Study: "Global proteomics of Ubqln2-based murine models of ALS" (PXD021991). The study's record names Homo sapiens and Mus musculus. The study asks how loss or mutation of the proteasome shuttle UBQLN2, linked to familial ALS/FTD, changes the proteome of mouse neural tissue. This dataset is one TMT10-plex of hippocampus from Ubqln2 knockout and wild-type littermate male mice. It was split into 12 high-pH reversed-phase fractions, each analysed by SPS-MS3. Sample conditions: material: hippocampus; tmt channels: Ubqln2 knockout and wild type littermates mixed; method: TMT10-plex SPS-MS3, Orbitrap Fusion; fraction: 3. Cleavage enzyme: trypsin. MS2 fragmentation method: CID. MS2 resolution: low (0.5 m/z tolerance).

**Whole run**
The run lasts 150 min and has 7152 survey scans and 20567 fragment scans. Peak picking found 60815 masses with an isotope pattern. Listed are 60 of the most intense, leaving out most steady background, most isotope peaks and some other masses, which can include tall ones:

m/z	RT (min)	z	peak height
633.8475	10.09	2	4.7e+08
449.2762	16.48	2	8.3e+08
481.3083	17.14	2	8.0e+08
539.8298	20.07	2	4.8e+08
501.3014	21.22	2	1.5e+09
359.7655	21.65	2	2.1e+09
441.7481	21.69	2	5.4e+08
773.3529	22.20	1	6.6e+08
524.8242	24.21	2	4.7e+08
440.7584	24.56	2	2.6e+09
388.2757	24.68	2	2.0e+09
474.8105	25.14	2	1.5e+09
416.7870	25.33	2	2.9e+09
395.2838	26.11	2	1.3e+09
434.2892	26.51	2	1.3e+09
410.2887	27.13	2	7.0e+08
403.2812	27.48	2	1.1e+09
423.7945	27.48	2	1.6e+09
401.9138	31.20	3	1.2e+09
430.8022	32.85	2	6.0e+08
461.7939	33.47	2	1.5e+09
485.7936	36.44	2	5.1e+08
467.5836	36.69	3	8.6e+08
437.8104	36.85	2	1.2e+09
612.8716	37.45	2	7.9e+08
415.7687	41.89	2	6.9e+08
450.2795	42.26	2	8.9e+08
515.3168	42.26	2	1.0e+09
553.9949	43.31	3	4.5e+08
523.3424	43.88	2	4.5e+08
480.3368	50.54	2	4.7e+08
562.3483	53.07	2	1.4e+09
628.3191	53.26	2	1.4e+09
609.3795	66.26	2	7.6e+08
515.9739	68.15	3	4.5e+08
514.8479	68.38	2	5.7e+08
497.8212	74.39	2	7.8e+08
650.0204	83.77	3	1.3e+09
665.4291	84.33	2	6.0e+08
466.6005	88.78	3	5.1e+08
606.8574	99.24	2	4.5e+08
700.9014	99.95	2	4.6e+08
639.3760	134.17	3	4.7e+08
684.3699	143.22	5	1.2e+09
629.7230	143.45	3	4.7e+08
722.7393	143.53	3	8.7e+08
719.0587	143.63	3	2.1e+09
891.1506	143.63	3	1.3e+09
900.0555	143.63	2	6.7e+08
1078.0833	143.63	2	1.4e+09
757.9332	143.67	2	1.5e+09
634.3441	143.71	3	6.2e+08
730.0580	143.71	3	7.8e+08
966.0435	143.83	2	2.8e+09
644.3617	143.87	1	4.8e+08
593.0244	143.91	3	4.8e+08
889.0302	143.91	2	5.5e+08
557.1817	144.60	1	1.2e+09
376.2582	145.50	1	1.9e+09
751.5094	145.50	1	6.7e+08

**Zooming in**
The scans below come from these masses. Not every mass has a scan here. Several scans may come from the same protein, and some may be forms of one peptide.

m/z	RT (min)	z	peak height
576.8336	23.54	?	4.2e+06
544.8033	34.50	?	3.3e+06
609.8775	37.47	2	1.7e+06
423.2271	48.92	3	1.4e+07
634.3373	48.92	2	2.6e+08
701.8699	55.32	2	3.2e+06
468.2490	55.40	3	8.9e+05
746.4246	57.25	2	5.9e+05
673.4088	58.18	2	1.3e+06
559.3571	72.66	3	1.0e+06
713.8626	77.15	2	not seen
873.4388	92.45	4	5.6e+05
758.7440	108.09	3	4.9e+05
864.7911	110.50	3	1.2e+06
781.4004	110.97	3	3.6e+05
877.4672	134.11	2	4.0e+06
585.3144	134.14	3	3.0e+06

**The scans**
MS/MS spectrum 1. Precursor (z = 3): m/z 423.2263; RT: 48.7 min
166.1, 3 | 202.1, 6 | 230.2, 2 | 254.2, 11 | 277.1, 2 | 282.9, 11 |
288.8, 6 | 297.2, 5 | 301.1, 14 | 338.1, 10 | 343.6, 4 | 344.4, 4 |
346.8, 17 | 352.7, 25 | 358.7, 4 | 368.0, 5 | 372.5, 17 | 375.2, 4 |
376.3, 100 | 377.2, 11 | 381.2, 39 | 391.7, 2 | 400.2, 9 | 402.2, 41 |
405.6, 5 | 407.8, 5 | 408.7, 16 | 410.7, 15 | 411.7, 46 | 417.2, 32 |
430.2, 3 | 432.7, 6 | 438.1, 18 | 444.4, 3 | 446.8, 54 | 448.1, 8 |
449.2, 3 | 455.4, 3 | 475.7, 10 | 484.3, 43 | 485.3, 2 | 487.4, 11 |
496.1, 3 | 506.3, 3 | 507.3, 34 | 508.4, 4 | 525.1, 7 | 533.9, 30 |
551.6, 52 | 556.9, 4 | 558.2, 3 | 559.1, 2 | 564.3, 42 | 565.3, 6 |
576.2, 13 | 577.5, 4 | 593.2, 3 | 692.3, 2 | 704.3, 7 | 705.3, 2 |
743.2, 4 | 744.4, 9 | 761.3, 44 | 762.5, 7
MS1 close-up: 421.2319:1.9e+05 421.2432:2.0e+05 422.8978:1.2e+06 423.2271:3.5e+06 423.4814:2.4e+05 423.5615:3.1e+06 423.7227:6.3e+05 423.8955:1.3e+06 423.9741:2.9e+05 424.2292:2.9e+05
Identified fragments: 376.3: y1, 446.8: b8²⁺, 761.3: b7, 484.3: y6²⁺, 564.3: y3, 381.2: b7²⁺, 507.3: y2, 417.2: parent-H2O³⁺, 533.9: y7²⁺, 352.7: b6²⁺, 346.8: y4²⁺, 410.7: y5²⁺, 301.1: b3, 576.2: b5, 254.2: y2²⁺, 282.9: y3²⁺, 377.2: y1 13C, 448.1: b4, 704.3: b6, 762.5: b7 13C, 202.1: b2, 565.3: y3 13C, 508.4: y2 13C, 430.2: b4-H2O, 449.2: b4 13C, 692.3: y4, 705.3: b6 13C
Shortlist:
1. NSVFQQGMK[TMT6plex] (prob. 99%)
Source protein: Sodium/potassium-transporting ATPase subunit alpha-2 (Atp1a2, Q6PIE5) (or a close relative)

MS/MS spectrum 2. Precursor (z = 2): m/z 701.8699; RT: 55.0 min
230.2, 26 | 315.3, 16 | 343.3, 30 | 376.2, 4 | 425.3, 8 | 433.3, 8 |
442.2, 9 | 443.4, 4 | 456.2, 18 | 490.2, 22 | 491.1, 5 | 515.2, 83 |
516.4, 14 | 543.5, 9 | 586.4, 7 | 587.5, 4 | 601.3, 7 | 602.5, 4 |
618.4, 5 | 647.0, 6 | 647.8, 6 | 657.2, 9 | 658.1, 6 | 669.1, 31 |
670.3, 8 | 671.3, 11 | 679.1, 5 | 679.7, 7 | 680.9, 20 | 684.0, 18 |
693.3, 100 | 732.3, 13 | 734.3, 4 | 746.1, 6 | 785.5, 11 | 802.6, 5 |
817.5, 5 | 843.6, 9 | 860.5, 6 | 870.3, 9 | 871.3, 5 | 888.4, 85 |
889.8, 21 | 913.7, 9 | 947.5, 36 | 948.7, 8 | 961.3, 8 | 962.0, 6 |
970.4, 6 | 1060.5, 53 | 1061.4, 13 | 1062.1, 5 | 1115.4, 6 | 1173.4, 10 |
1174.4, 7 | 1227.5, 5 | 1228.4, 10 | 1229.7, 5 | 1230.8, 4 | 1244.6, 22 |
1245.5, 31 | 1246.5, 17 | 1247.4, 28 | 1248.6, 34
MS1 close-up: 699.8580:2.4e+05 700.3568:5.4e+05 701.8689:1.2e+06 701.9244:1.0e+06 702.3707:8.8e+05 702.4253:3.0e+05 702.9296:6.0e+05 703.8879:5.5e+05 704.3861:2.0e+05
Identified fragments: 693.3: parent-H2O²⁺, 888.4: y9, 515.2: b3, 1060.5: y11, 343.3: b1, 315.3: a1, 516.4: b3 13C, 1061.4: y11 13C, 671.3: y6-H2O, 1228.4: b11, 657.2: b5, 442.2: y4, 425.3: y4-NH3, 961.3: b8, 586.4: b4, 1115.4: b10, 817.5: y8
Shortlist:
1. [TMT6plex]-LGDAAGSC[Carbamidomethyl]PGIR (prob. 99%)
Source protein: Coiled-coil domain-containing protein 85A (Ccdc85a, Q5SP85)

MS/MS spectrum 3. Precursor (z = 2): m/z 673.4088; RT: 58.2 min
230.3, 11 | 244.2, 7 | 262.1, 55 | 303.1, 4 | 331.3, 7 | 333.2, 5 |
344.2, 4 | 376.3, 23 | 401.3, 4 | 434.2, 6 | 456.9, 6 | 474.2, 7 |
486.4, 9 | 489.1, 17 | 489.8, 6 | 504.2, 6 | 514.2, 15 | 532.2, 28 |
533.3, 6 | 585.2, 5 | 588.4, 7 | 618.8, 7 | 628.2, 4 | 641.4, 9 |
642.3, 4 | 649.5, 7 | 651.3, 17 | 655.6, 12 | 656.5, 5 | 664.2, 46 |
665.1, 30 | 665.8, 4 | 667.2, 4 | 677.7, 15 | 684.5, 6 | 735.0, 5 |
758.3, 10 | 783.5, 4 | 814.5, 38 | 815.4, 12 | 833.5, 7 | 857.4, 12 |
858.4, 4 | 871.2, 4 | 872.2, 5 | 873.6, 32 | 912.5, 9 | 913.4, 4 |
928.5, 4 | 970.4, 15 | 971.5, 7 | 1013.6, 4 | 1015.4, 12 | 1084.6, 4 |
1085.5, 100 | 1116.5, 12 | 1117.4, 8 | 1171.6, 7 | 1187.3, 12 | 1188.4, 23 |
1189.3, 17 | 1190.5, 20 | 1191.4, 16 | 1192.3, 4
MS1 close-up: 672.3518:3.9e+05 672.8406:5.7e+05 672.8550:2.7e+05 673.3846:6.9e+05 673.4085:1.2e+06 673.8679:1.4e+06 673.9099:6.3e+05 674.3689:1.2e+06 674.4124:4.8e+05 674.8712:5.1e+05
Identified fragments: 664.2: parent-H2O²⁺, 814.5: y5, 532.2: b3, 376.3: y1, 489.1: y2, 514.2: b3-H2O, 970.4: b7, 815.4: y5 13C, 1015.4: y7, 857.4: b6, 758.3: b5, 971.5: b7 13C, 588.4: y3, 533.3: b3 13C, 504.2: a3, 858.4: b6 13C, 303.1: a1, 928.5: y6
Shortlist:
1. [TMT6plex]-TSNPEVLK[TMT6plex] (prob. 98%)
Source protein: Protein FAM13C (Fam13c, Q9DBR2)

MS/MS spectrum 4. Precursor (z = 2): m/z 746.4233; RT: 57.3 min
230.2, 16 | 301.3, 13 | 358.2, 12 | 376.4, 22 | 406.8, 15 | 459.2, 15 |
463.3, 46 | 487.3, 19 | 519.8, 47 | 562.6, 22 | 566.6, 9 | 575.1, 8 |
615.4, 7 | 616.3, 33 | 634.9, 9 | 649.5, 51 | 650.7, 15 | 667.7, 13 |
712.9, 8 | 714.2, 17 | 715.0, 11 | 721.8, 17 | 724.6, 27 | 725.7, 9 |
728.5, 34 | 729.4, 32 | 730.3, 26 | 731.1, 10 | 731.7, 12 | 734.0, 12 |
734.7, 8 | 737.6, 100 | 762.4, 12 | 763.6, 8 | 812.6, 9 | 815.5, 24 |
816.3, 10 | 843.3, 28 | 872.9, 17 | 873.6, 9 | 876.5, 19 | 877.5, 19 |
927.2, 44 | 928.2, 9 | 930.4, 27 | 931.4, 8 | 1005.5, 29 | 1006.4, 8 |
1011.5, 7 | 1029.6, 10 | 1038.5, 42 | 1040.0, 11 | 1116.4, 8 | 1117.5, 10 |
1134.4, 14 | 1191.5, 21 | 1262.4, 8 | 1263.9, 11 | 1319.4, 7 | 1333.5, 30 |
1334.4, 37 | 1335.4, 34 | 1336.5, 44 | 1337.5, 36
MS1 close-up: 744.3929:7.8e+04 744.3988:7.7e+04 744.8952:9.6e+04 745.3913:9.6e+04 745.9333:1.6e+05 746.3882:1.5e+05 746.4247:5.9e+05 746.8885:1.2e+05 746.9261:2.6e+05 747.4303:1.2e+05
Identified fragments: 737.6: parent-H2O²⁺, 649.5: y4, 463.3: y2, 616.3: b4, 1005.5: y7, 843.3: b6, 930.4: b7, 376.4: y1, 1191.5: y9, 876.5: y6, 487.3: b3, 459.2: a3, 1134.4: y8, 301.3: b1, 762.4: y5, 358.2: b2, 1029.6: b8, 1117.5: y8-NH3, 1116.4: b9, 931.4: b7 13C, 1006.4: y7 13C, 1011.5: b8-H2O
Shortlist:
1. [TMT6plex]-AGQ[Deamidated]ENISVSK[TMT6plex] (prob. 95%)
Source protein: Sodium/potassium-transporting ATPase subunit alpha-2 (Atp1a2, Q6PIE5)

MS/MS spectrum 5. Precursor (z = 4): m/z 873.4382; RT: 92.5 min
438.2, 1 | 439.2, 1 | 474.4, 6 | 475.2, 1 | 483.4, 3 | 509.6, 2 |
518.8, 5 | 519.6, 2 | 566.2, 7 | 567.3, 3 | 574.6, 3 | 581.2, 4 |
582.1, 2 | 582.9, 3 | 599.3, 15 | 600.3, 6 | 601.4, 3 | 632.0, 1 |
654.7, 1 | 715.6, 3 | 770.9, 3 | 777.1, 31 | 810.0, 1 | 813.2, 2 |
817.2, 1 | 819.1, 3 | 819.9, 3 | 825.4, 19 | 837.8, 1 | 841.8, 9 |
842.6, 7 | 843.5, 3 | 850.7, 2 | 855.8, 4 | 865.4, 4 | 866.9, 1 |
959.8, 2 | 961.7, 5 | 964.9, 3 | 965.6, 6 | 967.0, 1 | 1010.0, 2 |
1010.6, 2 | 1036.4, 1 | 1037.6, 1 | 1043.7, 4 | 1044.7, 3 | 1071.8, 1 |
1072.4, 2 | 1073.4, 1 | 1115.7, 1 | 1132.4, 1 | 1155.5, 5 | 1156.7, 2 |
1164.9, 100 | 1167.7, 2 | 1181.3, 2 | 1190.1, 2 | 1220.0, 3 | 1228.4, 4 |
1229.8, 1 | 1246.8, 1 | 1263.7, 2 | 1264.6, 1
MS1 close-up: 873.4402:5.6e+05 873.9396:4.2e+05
Identified fragments: 1164.9: b10, 599.3: b4, 600.3: b4 13C, 965.6: b8, 1043.7: y16²⁺
Shortlist:
1. [TMT6plex]-GPSQPPTAAQPSGPVNM[Oxidation]EETRPEGGYFSK[TMT6plex] (prob. 90%)
Source protein: PALM2-AKAP2 fusion protein (Pakap, O54931)

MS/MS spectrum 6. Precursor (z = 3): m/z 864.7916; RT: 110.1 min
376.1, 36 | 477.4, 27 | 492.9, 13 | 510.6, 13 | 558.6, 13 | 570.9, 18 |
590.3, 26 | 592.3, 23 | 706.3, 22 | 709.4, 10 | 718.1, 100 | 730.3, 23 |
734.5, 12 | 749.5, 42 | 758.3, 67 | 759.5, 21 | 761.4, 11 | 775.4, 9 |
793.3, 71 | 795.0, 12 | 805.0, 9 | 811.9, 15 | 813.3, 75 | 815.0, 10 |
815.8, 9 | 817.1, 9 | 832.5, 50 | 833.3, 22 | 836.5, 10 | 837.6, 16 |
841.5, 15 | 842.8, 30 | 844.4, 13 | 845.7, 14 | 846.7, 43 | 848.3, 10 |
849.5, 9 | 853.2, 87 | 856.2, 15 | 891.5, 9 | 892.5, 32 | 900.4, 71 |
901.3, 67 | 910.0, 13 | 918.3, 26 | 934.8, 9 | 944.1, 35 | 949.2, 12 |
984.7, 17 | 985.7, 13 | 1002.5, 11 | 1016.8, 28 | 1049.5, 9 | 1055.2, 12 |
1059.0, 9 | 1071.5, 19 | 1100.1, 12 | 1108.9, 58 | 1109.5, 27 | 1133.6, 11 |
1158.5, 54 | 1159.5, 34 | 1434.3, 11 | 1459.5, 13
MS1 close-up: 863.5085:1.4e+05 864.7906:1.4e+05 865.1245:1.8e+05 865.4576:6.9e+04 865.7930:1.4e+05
Identified fragments: 718.1: y11²⁺, 900.4: b16²⁺, 793.3: y5, 758.3: b6, 1108.9: b20²⁺, 1158.5: b10, 376.1: y1, 944.1: b17²⁺, 1159.5: b10 13C, 892.5: y6, 477.4: y2, 918.3: y15²⁺, 590.3: b4, 730.3: b13²⁺ or a6, 592.3: y3, 706.3: y4, 1071.5: b9, 570.9: b10-H2O²⁺, 984.7: b8, 985.7: b8 13C, 1459.5: b13, 1100.1: b20-H2O²⁺, 1133.6: y8, 1002.5: y7-H2O or y17²⁺, 761.4: y12²⁺, 775.4: y5-H2O, 805.0: y13²⁺, 891.5: b16-H2O²⁺, 1049.5: b19-H2O²⁺
Shortlist:
1. [TMT6plex]-STTAPAPESSPGFLQVSNDTK[TMT6plex] (prob. 99%)
Source protein: Kinase non-catalytic C-lobe domain-containing protein 1 (Kndc1, Q0KK55)

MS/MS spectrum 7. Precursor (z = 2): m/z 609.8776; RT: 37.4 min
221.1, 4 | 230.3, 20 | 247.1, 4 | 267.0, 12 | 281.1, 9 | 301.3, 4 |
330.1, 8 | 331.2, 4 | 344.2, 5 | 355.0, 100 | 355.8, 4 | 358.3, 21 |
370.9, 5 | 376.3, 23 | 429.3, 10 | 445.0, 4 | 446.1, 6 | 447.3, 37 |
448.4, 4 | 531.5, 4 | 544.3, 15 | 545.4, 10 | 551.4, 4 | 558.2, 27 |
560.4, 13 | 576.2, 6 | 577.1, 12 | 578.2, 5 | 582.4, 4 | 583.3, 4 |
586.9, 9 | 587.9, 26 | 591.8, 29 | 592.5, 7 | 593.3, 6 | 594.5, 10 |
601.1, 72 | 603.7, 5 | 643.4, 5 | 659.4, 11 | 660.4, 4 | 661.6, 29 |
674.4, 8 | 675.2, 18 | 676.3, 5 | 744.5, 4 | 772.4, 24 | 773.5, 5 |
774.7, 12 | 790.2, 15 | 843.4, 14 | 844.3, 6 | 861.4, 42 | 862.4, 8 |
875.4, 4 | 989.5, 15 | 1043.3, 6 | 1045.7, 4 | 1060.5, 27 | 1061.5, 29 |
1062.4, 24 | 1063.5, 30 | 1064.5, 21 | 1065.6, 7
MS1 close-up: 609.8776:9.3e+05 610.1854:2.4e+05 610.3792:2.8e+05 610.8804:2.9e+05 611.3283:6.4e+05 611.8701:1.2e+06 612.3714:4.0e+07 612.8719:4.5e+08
Identified fragments: 601.1: parent-H2O²⁺, 861.4: y6, 447.3: y2, 558.2: b3, 772.4: b5, 376.3: y1, 358.3: b1 or y1-H2O, 843.4: b6, 560.4: y3, 659.4: b4, 429.3: b2, 862.4: y6 13C, 330.1: a1, 844.3: b6 13C, 773.5: b5 13C, 643.4: y4-H2O, 448.4: y2 13C, 744.5: a5, 660.4: b4 13C
Shortlist:
1. [TMT6plex]-QAETLAK[TMT6plex] (prob. 98%)
Source protein: SEC14-like protein 3 (SEC14L3, Q9UDX4, Homo sapiens)

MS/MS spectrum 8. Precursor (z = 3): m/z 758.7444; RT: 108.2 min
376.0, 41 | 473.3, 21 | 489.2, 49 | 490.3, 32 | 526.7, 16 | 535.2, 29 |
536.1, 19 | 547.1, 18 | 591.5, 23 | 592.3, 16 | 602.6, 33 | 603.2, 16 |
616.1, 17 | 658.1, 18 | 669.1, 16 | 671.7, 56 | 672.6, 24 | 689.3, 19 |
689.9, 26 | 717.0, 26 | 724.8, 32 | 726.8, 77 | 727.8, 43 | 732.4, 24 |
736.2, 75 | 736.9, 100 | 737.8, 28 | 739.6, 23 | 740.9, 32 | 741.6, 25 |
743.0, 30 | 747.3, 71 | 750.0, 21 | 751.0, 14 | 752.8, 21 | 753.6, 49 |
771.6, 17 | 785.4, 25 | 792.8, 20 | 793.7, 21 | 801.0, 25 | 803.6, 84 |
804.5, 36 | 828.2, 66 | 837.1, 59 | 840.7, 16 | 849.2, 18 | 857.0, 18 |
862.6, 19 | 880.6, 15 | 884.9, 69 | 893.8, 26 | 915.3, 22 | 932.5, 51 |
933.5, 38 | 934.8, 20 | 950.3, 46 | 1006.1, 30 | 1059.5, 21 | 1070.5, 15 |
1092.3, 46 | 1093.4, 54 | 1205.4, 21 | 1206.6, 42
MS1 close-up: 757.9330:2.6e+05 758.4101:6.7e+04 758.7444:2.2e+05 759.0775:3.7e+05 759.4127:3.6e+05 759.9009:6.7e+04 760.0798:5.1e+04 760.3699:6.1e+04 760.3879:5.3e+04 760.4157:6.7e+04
Identified fragments: 803.6: y5, 736.2: b11²⁺, 828.2: y12²⁺, 837.1: b13²⁺, 671.7: b10²⁺, 932.5: y6, 489.2: y2, 950.3: b15²⁺, 1092.3: b8, 376.0: y1, 933.5: y6 13C, 804.5: y5 13C, 602.6: y3, 535.2: a3 or y7²⁺, 893.8: b14²⁺, 785.4: y5-H2O, 1205.4: b9, 793.7: b12²⁺, 752.8: parent-H2O³⁺, 689.3: y4, 547.1: b8²⁺, 849.2: b6, 603.2: b9²⁺, 592.3: y8²⁺ or a4
Shortlist:
1. [TMT6plex]-DAFGTQQDLHENSLLK[TMT6plex] (prob. 99%)
Source protein: Protein FAM13C (Fam13c, Q9DBR2)

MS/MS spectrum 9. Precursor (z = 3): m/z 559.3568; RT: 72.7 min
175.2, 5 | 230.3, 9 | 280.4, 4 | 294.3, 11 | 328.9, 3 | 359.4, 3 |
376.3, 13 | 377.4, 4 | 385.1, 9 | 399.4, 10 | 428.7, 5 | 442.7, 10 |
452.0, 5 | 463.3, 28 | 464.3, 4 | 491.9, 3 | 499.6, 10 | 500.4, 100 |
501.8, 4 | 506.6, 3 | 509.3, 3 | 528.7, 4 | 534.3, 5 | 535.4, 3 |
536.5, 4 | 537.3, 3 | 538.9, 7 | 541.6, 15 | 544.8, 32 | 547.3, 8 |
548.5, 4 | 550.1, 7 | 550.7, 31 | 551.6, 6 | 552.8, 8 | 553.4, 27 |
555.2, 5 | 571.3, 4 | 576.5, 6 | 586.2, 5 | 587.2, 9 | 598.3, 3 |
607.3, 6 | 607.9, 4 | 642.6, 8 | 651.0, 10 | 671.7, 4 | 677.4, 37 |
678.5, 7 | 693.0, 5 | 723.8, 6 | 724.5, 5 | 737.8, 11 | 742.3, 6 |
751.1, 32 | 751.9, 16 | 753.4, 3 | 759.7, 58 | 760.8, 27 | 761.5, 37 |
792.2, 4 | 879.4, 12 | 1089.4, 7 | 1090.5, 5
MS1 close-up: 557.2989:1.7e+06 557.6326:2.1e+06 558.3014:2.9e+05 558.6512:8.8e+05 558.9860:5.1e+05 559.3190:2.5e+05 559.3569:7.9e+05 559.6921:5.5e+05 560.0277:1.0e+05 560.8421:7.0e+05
Identified fragments: 500.4: b5²⁺, 677.4: y4, 550.7: b6²⁺, 463.3: y2, 553.4: parent-H2O³⁺, 376.3: y1, 879.4: y6, 294.3: b1²⁺, 442.7: b4²⁺, 399.4: b3²⁺, 651.0: b8²⁺, 678.5: y4 13C, 576.5: y3, 464.3: y2 13C, 377.4: y1 13C
Shortlist:
1. [TMT6plex]-K[TMT6plex]PISDTISK[TMT6plex] (prob. 99%)
Source protein: Formin-2 (Fmn2, Q9JL04)

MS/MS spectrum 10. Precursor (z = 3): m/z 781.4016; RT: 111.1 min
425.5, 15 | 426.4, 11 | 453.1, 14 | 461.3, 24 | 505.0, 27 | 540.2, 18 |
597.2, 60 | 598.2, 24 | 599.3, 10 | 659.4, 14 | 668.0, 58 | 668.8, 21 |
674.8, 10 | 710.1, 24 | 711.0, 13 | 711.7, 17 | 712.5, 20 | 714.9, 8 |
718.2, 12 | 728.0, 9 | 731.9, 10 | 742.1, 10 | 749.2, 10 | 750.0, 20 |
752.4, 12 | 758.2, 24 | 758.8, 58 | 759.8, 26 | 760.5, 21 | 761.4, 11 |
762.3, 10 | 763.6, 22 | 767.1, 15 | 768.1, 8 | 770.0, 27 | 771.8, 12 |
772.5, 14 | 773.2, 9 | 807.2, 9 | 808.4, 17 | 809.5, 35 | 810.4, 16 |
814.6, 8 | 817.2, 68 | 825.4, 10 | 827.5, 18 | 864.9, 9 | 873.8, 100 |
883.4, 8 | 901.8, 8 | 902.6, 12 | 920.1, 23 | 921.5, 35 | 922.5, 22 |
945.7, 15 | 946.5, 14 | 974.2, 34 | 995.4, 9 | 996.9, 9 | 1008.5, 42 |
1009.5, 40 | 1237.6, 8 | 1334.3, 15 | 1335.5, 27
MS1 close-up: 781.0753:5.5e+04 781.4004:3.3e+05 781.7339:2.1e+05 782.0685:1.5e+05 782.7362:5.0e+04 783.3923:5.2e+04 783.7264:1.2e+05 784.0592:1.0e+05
Identified fragments: 873.8: b16²⁺, 817.2: b15²⁺, 597.2: y5, 668.0: y13²⁺, 1008.5: b8, 921.5: b7, 809.5: y7, 598.2: y5 13C, 922.5: b7 13C, 540.2: y4, 711.7: y14²⁺, 810.4: y7 13C, 945.7: b18²⁺, 453.1: y3, 718.2: b13²⁺, 995.4: y9, 901.8: b17²⁺, 1237.6: y12
Shortlist:
1. [TMT6plex]-EFTTAAASPGGQSVVLGSYDR (prob. 90%)
Source protein: Intraflagellar transport protein 172 homolog (Ift172, Q6VH22)

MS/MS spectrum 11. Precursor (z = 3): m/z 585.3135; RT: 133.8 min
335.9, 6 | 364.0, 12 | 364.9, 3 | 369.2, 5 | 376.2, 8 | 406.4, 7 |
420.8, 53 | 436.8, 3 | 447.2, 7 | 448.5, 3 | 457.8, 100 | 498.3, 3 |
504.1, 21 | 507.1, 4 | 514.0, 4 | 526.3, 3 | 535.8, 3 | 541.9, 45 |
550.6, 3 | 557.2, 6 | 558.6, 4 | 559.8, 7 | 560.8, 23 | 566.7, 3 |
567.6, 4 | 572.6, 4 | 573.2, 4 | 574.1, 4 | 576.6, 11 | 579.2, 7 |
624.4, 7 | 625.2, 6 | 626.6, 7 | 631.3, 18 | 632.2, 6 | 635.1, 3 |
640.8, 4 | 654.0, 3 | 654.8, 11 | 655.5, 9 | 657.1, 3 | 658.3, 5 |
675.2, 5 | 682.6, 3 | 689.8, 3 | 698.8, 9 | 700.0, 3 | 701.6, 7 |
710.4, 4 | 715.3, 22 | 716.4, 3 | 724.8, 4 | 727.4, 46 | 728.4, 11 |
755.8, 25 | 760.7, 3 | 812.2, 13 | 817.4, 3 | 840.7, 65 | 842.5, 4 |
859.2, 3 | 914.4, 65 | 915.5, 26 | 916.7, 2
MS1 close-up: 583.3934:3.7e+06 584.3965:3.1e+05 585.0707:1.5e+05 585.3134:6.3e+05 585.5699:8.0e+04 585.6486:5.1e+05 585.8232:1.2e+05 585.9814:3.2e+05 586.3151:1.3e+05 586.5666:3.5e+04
Identified fragments: 457.8: y7²⁺, 914.4: y7, 840.7: b7, 420.8: b7²⁺, 727.4: b6, 541.9: b9-H2O²⁺, 915.5: y7 13C, 728.4: b6 13C, 698.8: y13²⁺, 406.4: y3, 817.4: y6
Shortlist:
1. [TMT6plex]-QGAALGIPYFTAC[Carbamidomethyl]R (prob. 99%)
Source protein: Quinone oxidoreductase (Cryz, P47199)

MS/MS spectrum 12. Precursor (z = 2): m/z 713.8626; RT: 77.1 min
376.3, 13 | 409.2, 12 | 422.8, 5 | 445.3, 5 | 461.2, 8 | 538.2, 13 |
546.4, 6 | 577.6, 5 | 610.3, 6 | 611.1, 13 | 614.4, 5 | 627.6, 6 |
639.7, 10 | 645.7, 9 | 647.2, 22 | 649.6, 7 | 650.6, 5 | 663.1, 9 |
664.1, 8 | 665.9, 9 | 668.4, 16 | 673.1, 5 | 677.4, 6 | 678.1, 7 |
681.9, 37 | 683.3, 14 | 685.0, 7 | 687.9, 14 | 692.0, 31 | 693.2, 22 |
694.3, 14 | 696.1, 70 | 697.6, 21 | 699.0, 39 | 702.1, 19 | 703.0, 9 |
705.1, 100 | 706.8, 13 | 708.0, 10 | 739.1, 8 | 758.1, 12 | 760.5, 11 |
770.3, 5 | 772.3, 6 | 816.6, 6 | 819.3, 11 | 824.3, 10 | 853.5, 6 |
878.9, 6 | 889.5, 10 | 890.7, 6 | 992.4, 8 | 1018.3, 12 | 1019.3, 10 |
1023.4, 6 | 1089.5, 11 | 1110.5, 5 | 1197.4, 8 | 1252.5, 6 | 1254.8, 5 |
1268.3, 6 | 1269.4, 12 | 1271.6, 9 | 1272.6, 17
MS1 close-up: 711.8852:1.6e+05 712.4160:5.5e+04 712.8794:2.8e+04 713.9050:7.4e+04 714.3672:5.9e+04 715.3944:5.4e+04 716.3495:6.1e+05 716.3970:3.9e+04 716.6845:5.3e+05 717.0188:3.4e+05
Identified fragments: 705.1: parent-H2O²⁺, 376.3: a2, 538.2: y4, 1018.3: b7, 409.2: y3, 760.5: b5, 1089.5: b8, 889.5: b6, 1019.3: b7 13C, 461.2: b3, 890.7: b6 13C, 1023.4: y8, 1252.5: b9, 546.4: a4, 853.5: y6, 1110.5: y9
Shortlist:
1. [TMT6plex]-SSGLWEEAYR (prob. 99%)
Source protein: Intraflagellar transport protein 172 homolog (Ift172, Q6VH22)

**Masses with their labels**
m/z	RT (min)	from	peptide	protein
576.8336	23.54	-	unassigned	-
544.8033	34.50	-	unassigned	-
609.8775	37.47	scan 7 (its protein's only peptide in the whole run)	[TMT6plex]-QAETLAK[TMT6plex]	SEC14L3 (rests on one peptide)
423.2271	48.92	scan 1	NSVFQQGMK[TMT6plex]	Atp1a2 (or a close relative)
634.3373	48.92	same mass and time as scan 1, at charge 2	NSVFQQGMK[TMT6plex]	Atp1a2 (or a close relative)
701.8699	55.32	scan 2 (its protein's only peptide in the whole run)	[TMT6plex]-LGDAAGSC[Carbamidomethyl]PGIR	Ccdc85a (rests on one peptide)
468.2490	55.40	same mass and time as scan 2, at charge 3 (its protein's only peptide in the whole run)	[TMT6plex]-LGDAAGSC[Carbamidomethyl]PGIR	Ccdc85a (rests on one peptide)
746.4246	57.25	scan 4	[TMT6plex]-AGQ[Deamidated]ENISVSK[TMT6plex]	Atp1a2
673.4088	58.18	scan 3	[TMT6plex]-TSNPEVLK[TMT6plex]	Fam13c
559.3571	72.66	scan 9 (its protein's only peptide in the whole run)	[TMT6plex]-K[TMT6plex]PISDTISK[TMT6plex]	Fmn2 (rests on one peptide)
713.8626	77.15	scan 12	[TMT6plex]-SSGLWEEAYR	Ift172
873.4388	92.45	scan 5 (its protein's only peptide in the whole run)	[TMT6plex]-GPSQPPTAAQPSGPVNM[Oxidation]EETRPEGGYFSK[TMT6plex]	Pakap (rests on one peptide)
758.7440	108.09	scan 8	[TMT6plex]-DAFGTQQDLHENSLLK[TMT6plex]	Fam13c
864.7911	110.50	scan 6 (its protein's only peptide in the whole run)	[TMT6plex]-STTAPAPESSPGFLQVSNDTK[TMT6plex]	Kndc1 (rests on one peptide)
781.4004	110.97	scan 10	[TMT6plex]-EFTTAAASPGGQSVVLGSYDR	Ift172
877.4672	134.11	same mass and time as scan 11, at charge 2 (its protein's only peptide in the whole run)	[TMT6plex]-QGAALGIPYFTAC[Carbamidomethyl]R	Cryz (rests on one peptide)
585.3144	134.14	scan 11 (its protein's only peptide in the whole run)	[TMT6plex]-QGAALGIPYFTAC[Carbamidomethyl]R	Cryz (rests on one peptide)

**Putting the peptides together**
- Scans 1 and 4: 2 peptides of Sodium/potassium-transporting ATPase subunit alpha-2 (Atp1a2, Q6PIE5). These scans cover residues 433-442 and 939-947 of its 1020 residues. 1 of the peptides could also come from a close relative.
- Scans 3 and 8: 2 peptides of Protein FAM13C (Fam13c, Q9DBR2). These scans cover residues 158-173 and 341-348 of its 601 residues.
- Scans 10 and 12: 2 peptides of Intraflagellar transport protein 172 homolog (Ift172, Q6VH22). These scans cover residues 242-262 and 1067-1076 of its 1749 residues.